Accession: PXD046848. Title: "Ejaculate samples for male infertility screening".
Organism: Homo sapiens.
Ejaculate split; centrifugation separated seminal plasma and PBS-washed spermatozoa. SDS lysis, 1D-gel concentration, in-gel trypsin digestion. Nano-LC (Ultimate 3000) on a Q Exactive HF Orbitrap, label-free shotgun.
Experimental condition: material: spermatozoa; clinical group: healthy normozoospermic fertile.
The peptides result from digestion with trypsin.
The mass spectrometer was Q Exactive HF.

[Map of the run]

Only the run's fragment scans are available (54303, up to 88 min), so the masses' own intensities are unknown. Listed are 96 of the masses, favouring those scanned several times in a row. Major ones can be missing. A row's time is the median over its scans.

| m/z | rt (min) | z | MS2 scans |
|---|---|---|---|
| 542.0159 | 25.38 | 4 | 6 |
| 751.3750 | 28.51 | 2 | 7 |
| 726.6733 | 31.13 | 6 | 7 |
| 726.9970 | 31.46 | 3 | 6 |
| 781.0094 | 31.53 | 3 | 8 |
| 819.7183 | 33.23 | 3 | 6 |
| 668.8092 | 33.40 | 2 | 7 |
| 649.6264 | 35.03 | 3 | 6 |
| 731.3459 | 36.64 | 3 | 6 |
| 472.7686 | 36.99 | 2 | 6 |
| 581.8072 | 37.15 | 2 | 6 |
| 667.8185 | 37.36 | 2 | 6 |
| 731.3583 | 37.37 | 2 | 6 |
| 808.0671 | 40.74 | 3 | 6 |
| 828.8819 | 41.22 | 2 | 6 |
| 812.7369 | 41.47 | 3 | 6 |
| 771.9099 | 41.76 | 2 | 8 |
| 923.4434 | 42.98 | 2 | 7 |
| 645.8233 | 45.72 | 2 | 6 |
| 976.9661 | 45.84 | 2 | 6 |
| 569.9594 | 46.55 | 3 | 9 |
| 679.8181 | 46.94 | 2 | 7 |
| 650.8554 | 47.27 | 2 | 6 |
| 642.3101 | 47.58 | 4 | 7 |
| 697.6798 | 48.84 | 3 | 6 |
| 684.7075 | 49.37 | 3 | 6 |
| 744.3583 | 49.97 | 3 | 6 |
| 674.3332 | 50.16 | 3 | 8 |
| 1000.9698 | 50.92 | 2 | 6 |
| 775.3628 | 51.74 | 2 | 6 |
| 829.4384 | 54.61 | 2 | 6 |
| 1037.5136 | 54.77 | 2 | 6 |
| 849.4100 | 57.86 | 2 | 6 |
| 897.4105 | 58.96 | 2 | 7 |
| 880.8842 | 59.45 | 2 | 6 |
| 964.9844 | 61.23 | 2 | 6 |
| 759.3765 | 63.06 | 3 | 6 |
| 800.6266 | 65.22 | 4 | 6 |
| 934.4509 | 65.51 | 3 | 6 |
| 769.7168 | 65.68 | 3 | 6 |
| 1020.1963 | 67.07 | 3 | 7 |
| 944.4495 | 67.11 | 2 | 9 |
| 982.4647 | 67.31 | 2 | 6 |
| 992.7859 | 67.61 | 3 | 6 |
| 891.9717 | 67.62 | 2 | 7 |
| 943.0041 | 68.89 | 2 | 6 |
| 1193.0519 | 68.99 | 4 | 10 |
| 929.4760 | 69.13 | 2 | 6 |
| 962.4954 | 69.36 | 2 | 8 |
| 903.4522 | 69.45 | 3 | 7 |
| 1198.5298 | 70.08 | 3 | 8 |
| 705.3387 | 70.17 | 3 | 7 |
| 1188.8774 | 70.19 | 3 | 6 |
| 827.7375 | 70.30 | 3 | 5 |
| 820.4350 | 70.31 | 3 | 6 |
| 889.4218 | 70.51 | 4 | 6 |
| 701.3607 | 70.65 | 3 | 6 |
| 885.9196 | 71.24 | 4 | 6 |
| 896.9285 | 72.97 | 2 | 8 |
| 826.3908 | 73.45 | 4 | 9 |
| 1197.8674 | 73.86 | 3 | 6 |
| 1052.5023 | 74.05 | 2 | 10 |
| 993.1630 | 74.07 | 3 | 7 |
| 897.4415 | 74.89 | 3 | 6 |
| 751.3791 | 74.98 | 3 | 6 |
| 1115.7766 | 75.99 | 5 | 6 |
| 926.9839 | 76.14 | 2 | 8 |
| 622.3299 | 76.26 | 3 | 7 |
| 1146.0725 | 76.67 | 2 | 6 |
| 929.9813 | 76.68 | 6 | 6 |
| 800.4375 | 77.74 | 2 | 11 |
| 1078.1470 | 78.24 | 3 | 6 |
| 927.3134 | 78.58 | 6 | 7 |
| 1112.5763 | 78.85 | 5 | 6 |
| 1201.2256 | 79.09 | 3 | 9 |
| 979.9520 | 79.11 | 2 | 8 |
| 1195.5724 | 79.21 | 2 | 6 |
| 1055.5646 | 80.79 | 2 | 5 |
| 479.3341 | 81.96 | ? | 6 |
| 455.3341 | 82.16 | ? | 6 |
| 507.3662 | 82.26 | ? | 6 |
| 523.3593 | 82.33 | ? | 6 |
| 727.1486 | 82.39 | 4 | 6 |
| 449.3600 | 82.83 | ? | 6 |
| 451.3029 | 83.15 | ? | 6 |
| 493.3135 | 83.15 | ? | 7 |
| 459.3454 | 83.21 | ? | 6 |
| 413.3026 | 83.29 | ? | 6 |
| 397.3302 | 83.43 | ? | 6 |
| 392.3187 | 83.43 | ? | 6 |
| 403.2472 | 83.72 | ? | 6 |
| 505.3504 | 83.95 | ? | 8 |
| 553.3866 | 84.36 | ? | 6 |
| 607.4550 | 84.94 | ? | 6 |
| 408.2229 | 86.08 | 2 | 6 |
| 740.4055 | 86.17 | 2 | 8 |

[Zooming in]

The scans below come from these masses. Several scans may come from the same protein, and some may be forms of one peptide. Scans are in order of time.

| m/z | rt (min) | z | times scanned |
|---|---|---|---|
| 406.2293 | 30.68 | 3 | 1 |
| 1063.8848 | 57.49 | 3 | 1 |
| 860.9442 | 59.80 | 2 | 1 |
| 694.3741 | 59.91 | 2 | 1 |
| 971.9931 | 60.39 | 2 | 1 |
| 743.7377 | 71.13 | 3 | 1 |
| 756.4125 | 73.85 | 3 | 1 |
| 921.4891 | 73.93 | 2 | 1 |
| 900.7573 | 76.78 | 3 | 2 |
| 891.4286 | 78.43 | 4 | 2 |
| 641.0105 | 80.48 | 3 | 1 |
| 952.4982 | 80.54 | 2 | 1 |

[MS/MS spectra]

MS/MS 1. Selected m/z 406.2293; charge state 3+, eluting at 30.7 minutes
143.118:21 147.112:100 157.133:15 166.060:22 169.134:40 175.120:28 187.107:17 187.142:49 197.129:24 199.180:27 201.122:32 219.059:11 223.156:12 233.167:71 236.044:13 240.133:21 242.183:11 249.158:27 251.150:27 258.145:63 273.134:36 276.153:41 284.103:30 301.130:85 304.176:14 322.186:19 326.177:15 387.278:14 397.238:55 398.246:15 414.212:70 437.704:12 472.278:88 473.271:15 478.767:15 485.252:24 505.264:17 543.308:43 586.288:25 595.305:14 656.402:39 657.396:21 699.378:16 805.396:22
Candidate peptides:
1. FIYHLAPVEK	0.99
Protein: Spermatogenesis-associated protein 6 (SPATA6, Q9NWH7)
Peaks accounted for: 147.112 y1+ | 472.278 y4+ | 233.167 a2+ | 258.145 y2-H2O+ | 397.238 y7++ | 543.308 y5+ | 276.153 y2+ | 656.402 y6+ | 485.252 int. YHLA | 322.186 int. HLA | 478.767 y8++

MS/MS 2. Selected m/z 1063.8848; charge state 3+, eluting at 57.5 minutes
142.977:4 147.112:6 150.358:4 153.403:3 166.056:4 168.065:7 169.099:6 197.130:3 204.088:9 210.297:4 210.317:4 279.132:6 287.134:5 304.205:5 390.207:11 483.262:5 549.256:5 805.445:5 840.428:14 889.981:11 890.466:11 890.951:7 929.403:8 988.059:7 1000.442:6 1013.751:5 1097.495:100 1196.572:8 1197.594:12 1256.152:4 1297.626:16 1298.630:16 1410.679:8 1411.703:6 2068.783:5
Candidate peptides:
1. LKETAEAFLGHPVTNAVITVPAYFNDSQR with an M+1 precursor	0.90
Protein: Heat shock 70 kDa protein 1-like (HSPA1L, P34931)
Peaks accounted for: 1097.495 y9+ | 1298.630 y11+ 13C | 1297.626 y11+ | 840.428 b16++ | 890.466 b8+ | 390.207 y3+ | 889.981 b17++ | 1410.679 y12+ | 1196.572 y10+ | 929.403 y7+ | 1000.442 y8+ | 287.134 int. TNA | 549.256 y9++ | 197.130 int. PV

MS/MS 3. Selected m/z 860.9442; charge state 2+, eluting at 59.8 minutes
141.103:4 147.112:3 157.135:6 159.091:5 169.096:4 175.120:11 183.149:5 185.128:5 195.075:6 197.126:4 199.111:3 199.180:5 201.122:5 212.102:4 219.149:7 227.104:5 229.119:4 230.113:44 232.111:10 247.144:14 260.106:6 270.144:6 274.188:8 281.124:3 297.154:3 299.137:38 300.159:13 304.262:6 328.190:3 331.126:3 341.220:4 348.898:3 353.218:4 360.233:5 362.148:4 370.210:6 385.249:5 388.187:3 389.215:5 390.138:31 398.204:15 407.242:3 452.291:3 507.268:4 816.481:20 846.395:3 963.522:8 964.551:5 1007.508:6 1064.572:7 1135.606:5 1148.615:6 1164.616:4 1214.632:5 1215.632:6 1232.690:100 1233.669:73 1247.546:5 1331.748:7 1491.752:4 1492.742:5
Candidate peptides:
1. TQC[Carbamidomethyl]VPATFPLVFNAR	0.99
Protein: Spermatogenesis-associated protein 6 (SPATA6, Q9NWH7)
Peaks accounted for: 1232.690 y11+ | 230.113 b2+ | 390.138 b3+ | 816.481 y7+ | 247.144 int. VF | 175.120 y1+ | 232.111 int. C[Carbamidomethyl]V-CO | 963.522 y8+ | 1331.748 y12+ | 219.149 int. VF-CO | 1064.572 y9+ | 260.106 int. C[Carbamidomethyl]V | 1215.632 y11-NH3+ | 270.144 int. PAT | 1135.606 y10+ | 1214.632 b11+ | 1491.752 y13+ | 141.103 int. PA-CO | 169.096 int. PA | 212.102 b2-H2O+ | 507.268 y4+ | 362.148 a3+ | 197.126 int. VP

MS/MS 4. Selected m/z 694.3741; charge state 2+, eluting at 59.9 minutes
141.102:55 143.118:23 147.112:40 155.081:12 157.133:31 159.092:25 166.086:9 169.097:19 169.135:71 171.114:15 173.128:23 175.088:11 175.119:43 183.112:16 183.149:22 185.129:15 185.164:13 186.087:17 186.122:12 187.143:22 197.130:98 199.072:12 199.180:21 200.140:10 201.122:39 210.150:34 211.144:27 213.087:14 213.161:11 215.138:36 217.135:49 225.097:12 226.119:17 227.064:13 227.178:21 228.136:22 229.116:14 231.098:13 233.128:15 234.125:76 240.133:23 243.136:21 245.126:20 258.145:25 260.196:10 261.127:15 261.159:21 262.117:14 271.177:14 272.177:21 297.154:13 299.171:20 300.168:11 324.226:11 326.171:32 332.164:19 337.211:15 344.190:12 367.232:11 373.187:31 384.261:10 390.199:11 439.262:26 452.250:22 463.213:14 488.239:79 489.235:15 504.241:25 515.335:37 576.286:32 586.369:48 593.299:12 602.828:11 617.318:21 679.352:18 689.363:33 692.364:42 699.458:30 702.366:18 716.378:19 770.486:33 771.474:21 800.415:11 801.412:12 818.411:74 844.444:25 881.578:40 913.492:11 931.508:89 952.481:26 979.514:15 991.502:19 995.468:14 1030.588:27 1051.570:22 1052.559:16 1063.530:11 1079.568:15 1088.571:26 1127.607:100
Candidate peptides:
1. LWPFQVINEGGK	0.85
Protein: Heat shock 70 kDa protein 1-like (HSPA1L, P34931)
Peaks accounted for: 1127.607 b9+ | 147.112 y1+ | 1088.571 y10+ | 159.092 Imm-W | 844.444 y8+ | 504.241 y5+ | 272.177 a2+ | 261.159 y3+ | 617.318 y6+ | 991.502 y9+ | 186.122 y2-H2O+ | 300.168 b2+ | 390.199 y4+

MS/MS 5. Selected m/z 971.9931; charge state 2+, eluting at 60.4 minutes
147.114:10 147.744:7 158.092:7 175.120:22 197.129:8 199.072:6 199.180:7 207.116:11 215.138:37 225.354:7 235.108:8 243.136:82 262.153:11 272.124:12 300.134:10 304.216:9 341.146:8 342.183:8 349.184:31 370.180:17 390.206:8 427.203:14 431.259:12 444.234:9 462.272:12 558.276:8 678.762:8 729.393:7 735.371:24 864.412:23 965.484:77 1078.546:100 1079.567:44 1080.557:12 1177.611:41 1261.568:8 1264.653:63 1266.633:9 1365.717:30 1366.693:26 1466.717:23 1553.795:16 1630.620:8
Candidate peptides:
1. LEFSTTSVITEC[Carbamidomethyl]LISSR	0.99
Protein: Spermatogenesis-associated protein 6 (SPATA6, Q9NWH7)
Peaks accounted for: 1078.546 y9+ | 243.136 b2+ | 965.484 y8+ | 1264.653 y11+ | 1079.567 b10+ | 1177.611 y10+ | 215.138 a2+ | 349.184 y3+ | 1365.717 y12+ | 735.371 y6+ | 864.412 y7+ | 175.120 y1+ | 1553.795 y14+ | 462.272 y4+ | 262.153 y2+ | 207.116 int. FS-CO | 390.206 b3+ | 235.108 int. FS | 158.092 y1-NH3+

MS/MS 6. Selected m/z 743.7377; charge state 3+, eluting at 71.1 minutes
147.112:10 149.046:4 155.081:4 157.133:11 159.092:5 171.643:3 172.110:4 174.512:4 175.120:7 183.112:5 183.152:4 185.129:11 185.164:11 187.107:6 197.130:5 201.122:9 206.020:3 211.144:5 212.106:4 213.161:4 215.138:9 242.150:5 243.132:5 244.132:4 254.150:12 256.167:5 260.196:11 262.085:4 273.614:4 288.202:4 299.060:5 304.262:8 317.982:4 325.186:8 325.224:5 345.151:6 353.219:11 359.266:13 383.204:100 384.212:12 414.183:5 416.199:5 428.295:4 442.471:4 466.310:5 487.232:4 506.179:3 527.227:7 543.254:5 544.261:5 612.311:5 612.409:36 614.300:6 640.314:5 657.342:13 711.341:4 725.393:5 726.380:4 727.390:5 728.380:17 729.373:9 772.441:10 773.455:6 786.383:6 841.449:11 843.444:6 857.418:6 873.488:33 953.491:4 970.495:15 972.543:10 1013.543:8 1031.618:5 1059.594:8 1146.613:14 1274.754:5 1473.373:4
Candidate peptides:
1. ALQC[Carbamidomethyl]ALALEISSVTC[Carbamidomethyl]PGVVLK	0.99
Protein: Spermatogenesis-associated protein 6 (SPATA6, Q9NWH7)
Peaks accounted for: 612.409 y6+ | 873.488 y8+ | 728.380 b7+ | 970.495 b9+ | 1146.613 y11+ | 657.342 b6+ | 359.266 y3+ | 254.150 int. PGV | 157.133 a2+ | 353.219 int. PGVV | 185.129 b2+ | 260.196 y2+ | 841.449 b8+ | 772.441 y7+ | 147.112 y1+ | 972.543 y9+ | 1059.594 y10+ | 527.227 b5-NH3+ | 544.261 b5+ | 256.167 int. ALA | 416.199 int. C[Carbamidomethyl]ALA | 640.314 b6-NH3+ | 414.183 int. C[Carbamidomethyl]PGV | 953.491 b9-NH3+ | 711.341 b7-NH3+

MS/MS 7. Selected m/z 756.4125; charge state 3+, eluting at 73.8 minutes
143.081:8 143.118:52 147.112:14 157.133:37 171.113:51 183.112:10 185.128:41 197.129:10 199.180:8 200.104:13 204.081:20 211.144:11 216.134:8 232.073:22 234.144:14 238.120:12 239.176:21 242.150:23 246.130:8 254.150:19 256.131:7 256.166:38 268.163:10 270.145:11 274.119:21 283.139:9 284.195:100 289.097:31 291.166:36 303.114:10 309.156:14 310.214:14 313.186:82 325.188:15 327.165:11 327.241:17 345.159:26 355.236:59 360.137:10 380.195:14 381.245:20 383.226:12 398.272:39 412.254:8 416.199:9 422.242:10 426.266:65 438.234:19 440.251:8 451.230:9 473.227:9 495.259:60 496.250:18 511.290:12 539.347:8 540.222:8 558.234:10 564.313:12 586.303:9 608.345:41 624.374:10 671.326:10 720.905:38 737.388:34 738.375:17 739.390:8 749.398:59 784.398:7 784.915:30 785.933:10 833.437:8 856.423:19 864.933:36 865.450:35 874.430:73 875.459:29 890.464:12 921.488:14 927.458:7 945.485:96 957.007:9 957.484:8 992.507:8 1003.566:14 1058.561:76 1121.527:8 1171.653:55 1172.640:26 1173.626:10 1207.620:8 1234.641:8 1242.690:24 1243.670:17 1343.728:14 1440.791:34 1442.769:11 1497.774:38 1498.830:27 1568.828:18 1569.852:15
Candidate peptides:
1. GLIAAIC[Carbamidomethyl]AGPTALLAHEIGFGSK	0.99
Protein: Parkinson disease protein 7 (PARK7, Q99497)
Peaks accounted for: 284.195 b3+ | 945.485 y9+ | 1058.561 y10+ | 874.430 y8+ | 426.266 b5+ | 495.259 y5+ | 749.398 y15++ | 355.236 b4+ | 1171.653 y11+ | 143.118 a2+ | 171.113 b2+ | 608.345 y6+ | 185.128 int. IA | 720.905 y14++ | 256.166 int. IAA | 157.133 int. IA-CO | 291.166 y3+ | 864.933 y17++ | 1440.791 y14+ | 737.388 y7+ | 289.097 int. C[Carbamidomethyl]AG | 784.915 y16++ | 345.159 int. AIC[Carbamidomethyl] | 1242.690 y12+ | 232.073 int. C[Carbamidomethyl]A | 274.119 int. IC[Carbamidomethyl] | 204.081 int. C[Carbamidomethyl]A-CO | 438.234 y4+ | 856.423 y8-H2O+ | 1568.828 y16+ | 327.241 a4+ | 380.195 int. HEI | 921.488 y18++ | 1343.728 y13+ | 147.112 y1+ | 234.144 y2+ | 383.226 int. PTAL | 327.165 int. AGPT | 270.145 int. PTA | 957.007 y19++ | 451.230 int. LAHE | 539.347 b6+ | 216.134 y2-H2O+ | 143.081 int. AA | 992.507 y20++ | 927.458 y9-H2O+

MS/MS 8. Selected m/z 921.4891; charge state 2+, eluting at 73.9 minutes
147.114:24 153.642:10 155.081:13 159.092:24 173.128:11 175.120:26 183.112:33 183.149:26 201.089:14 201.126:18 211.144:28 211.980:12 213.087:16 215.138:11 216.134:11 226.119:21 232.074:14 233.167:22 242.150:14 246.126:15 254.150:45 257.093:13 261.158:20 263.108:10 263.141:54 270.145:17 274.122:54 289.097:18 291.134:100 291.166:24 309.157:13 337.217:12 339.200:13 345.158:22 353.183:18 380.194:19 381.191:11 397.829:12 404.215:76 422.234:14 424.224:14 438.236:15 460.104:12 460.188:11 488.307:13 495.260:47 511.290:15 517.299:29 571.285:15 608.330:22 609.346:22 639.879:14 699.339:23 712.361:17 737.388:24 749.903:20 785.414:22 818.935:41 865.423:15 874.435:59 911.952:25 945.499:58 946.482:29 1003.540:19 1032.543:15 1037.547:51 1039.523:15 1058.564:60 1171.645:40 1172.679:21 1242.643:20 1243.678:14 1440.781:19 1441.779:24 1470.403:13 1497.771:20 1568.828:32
Against scan 7, this peptide measures about 425.25 Da lighter. The peaks in common include that scan's y4+, y5+, y7+, y8+, y10+, y11+, y14+ and y16+.
Candidate peptides:
1. IC[Carbamidomethyl]AGPTALLAHEIGFGSK	0.99
Protein: Parkinson disease protein 7 (PARK7, Q99497)
Peaks accounted for: 1058.564 y10+ | 874.435 y8+ | 274.122 b2+ | 495.260 y5+ | 1171.645 y11+ | 1568.828 y16+ | 737.388 y7+ | 291.166 y3+ | 1441.779 y14+ 13C | 147.114 y1+ | 608.330 y6+ | 345.158 b3+ | 226.119 int. AGP | 380.194 int. HEI | 1440.781 y14+ | 289.097 int. C[Carbamidomethyl]AG | 270.145 int. PTA | 246.126 a2+ | 438.236 y4+ | 216.134 y2-H2O+

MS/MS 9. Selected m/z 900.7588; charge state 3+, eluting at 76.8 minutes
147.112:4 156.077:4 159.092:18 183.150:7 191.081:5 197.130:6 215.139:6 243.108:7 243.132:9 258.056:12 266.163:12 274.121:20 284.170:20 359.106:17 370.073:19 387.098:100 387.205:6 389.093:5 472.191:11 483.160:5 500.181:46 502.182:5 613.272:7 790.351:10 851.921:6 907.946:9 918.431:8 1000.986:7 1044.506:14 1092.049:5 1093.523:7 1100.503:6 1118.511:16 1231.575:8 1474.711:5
Candidate peptides:
1. C[Carbamidomethyl]N[Ammonia-loss]ELLSWLEVNQLAEKDEFDHK	0.75
Protein: Heat shock 70 kDa protein 1-like (HSPA1L, P34931), if the peptide is right
Peaks accounted for: 387.098 b3+ | 500.181 b4+ | 274.121 int. SW | 284.170 y2+ | 370.073 b3-NH3+ | 159.092 Imm-W | 359.106 a3+ | 1118.511 y9+ | 1044.506 y17++ | 258.056 b2+ | 266.163 y2-H2O+ | 790.351 y6+ | 243.132 int. EL | 907.946 y15++ | 918.431 y7+ | 1231.575 y10+ | 243.108 int. NQ | 1000.986 y16++ | 613.272 b5+ | 215.139 int. EL-CO | 387.205 int. LSW | 1100.503 y9-H2O+ | 1092.049 y18-H2O++ | 483.160 b4-NH3+ | 147.112 y1+

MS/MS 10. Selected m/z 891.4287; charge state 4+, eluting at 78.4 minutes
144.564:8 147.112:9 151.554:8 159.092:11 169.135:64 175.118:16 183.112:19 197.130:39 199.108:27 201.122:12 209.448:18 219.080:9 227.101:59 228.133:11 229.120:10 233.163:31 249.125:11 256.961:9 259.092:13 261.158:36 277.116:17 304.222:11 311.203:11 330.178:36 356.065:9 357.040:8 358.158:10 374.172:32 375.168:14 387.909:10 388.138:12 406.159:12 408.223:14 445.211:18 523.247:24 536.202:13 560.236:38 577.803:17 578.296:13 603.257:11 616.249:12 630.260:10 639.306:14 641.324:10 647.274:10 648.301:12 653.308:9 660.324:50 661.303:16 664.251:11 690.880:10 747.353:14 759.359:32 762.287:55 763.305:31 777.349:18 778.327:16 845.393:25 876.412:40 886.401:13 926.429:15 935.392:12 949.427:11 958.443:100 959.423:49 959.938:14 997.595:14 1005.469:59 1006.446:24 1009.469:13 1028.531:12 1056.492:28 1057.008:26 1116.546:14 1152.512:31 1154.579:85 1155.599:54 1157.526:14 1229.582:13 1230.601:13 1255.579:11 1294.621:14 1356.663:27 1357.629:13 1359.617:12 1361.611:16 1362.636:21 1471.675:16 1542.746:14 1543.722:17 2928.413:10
Candidate peptides:
1. IFEEEEVEFISVPVPEFADSDPANIVHDFNK	0.90
Protein: Integral membrane protein 2B (ITM2B, Q9Y287)
Peaks accounted for: 958.443 y17++ | 1154.579 y10+ | 876.412 b7+ | 560.236 int. PEFAD | 261.158 b2+ | 374.172 int. PEF | 1152.512 b9+ | 233.163 a2+ | 1056.492 y19++ | 1356.663 y12+ | 845.393 y15++ | 523.247 y4+ | 577.803 y10++ | 1471.675 y13+ | 1542.746 y14+ | 639.306 y17+++ | 408.223 y3+ | 406.159 int. FEE | 949.427 y17-H2O++ | 641.324 int. PVPEFA | 358.158 int. EEV | 147.112 y1+

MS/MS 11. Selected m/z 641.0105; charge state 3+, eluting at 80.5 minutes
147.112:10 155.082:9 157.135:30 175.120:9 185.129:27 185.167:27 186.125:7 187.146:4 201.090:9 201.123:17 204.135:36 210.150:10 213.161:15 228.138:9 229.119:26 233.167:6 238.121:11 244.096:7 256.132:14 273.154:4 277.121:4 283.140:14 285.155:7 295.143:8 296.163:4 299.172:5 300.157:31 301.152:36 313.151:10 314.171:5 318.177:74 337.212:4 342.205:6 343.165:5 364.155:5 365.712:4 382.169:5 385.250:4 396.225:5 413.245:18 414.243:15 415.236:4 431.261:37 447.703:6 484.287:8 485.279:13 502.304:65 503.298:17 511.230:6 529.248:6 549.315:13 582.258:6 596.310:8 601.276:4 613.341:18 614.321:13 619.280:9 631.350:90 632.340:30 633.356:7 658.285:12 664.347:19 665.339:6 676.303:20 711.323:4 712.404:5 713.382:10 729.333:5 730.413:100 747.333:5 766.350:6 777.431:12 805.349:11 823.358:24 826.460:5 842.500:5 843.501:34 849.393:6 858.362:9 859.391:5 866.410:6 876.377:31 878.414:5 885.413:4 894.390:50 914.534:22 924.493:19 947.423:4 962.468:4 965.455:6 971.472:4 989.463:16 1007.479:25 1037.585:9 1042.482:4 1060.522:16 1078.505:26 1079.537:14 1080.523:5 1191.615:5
Candidate peptides:
1. GPGTSFEFALAIVEALNGK	0.99
Protein: Parkinson disease protein 7 (PARK7, Q99497)
Peaks accounted for: 730.413 y7+ | 631.350 y6+ | 318.177 y3+ | 502.304 y5+ | 894.390 b9+ | 431.261 y4+ | 204.135 y2+ | 301.152 y3-NH3+ | 843.501 y8+ | 876.377 b9-H2O+ | 300.157 int. VEA | 157.135 int. AL-CO | 185.167 int. IV-CO | 185.129 int. AL | 229.119 int. VE | 1078.505 b11+ | 1007.479 b10+ | 823.358 b8+ | 914.534 y9+ | 676.303 b7+ | 613.341 y6-H2O+ | 413.245 y8-H2O++ | 201.123 int. VE-CO | 989.463 b10-H2O+ | 1060.522 b11-H2O+ | 414.243 y4-NH3+ | 213.161 int. IV | 256.132 int. PGT | 614.321 y6-NH3+ | 485.279 y5-NH3+ | 658.285 b7-H2O+ | 805.349 b8-H2O+ | 238.121 int. PGT-H2O | 313.151 b4+ | 713.382 y7-NH3+ | 147.112 y1+ | 155.082 b2+ | 295.143 b4-H2O+ | 285.155 a4+ | 186.125 y2-H2O+ | 342.205 int. IVE | 529.248 b6-H2O+ | 866.410 a9+ | 314.171 int. EAL | 826.460 y8-NH3+ | 343.165 int. PGTS | 1191.615 b12+ | 299.172 int. ALN | 382.169 b5-H2O+ | 712.404 y7-H2O+ | 296.163 int. EAL-H2O | 365.712 y7++ | 277.121 int. FE
Probably mixed in: DQEGQDVLLFIDNIFR [z=3] - 175.120 y1+ | 549.315 y4+ | 664.347 y5+ | 777.431 y6+ | 924.493 y7+ | 1037.585 y8+

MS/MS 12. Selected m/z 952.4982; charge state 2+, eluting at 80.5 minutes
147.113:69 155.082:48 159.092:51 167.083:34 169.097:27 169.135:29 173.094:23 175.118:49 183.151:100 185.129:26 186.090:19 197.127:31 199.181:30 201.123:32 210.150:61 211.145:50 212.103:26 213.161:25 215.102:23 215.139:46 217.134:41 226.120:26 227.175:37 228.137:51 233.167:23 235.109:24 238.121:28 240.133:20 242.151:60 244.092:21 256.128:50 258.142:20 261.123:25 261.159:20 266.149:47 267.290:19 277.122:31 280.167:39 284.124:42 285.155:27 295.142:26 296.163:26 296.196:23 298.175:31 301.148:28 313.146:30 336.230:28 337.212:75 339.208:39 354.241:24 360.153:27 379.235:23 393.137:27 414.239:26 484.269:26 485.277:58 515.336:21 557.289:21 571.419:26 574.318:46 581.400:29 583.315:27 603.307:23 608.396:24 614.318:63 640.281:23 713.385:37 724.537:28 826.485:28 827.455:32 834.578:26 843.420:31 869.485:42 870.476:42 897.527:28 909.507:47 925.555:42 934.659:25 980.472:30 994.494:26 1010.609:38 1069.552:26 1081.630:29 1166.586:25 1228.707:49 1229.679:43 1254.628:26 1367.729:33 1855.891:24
Against scan 11, the neutral mass is about 17.03 Da lighter. Shared peaks include that scan's b2+, b4+ and y1+. Shifted by that mass: scan 11's y3+ to 301.148, y4+ to 414.239, y5+ to 485.277, y6+ to 614.318, y7+ to 713.385.
Candidate peptides:
1. GPGTSFEFALAIVEALN[Ammonia-loss]GK	0.70
Protein: Parkinson disease protein 7 (PARK7, Q99497), if the peptide is right
Peaks accounted for: 147.113 y1+ | 614.318 y6+ | 485.277 y5+ | 1228.707 y12+ | 155.082 b2+ | 284.124 y3-NH3+ | 713.385 y7+ | 313.146 b4+ | 1081.630 y11+ | 301.148 y3+ | 285.155 a4+ | 212.103 b3+ | 414.239 y4+ | 295.142 b4-H2O+

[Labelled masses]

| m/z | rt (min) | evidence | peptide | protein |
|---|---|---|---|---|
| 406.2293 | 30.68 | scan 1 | FIYHLAPVEK | SPATA6 |
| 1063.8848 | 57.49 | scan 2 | LKETAEAFLGHPVTNAVITVPAYFNDSQR with an M+1 precursor | HSPA1L |
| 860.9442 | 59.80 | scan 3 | TQC[Carbamidomethyl]VPATFPLVFNAR | SPATA6 |
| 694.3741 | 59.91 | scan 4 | LWPFQVINEGGK | HSPA1L |
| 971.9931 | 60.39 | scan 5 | LEFSTTSVITEC[Carbamidomethyl]LISSR | SPATA6 |
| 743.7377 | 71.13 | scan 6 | ALQC[Carbamidomethyl]ALALEISSVTC[Carbamidomethyl]PGVVLK | SPATA6 |
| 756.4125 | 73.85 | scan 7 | GLIAAIC[Carbamidomethyl]AGPTALLAHEIGFGSK | PARK7 |
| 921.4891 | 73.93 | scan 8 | IC[Carbamidomethyl]AGPTALLAHEIGFGSK | PARK7 |
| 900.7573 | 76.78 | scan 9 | C[Carbamidomethyl]N[Ammonia-loss]ELLSWLEVNQLAEKDEFDHK (uncertain) | HSPA1L, if the peptide is right |
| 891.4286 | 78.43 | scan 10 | IFEEEEVEFISVPVPEFADSDPANIVHDFNK | ITM2B |
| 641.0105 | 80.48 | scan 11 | GPGTSFEFALAIVEALNGK | PARK7 |
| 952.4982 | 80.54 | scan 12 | GPGTSFEFALAIVEALN[Ammonia-loss]GK (uncertain) | PARK7, if the peptide is right |

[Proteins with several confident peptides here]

- Scans 1, 3, 5 and 6: 4 peptides of Spermatogenesis-associated protein 6 (SPATA6, Q9NWH7). These scans cover residues 6-26, 44-58, 141-157 and 165-174 of its 488 residues.
- Scans 2 and 4: 2 peptides of Heat shock 70 kDa protein 1-like (HSPA1L, P34931). These scans cover residues 91-102 and 129-157 of its 641 residues. Scan 9 may belong here too.
- Scans 7, 8 and 11: 3 peptides of Parkinson disease protein 7 (PARK7, Q99497). These scans cover residues 100-122 and 157-175 of its 189 residues. Scan 12 may belong here too.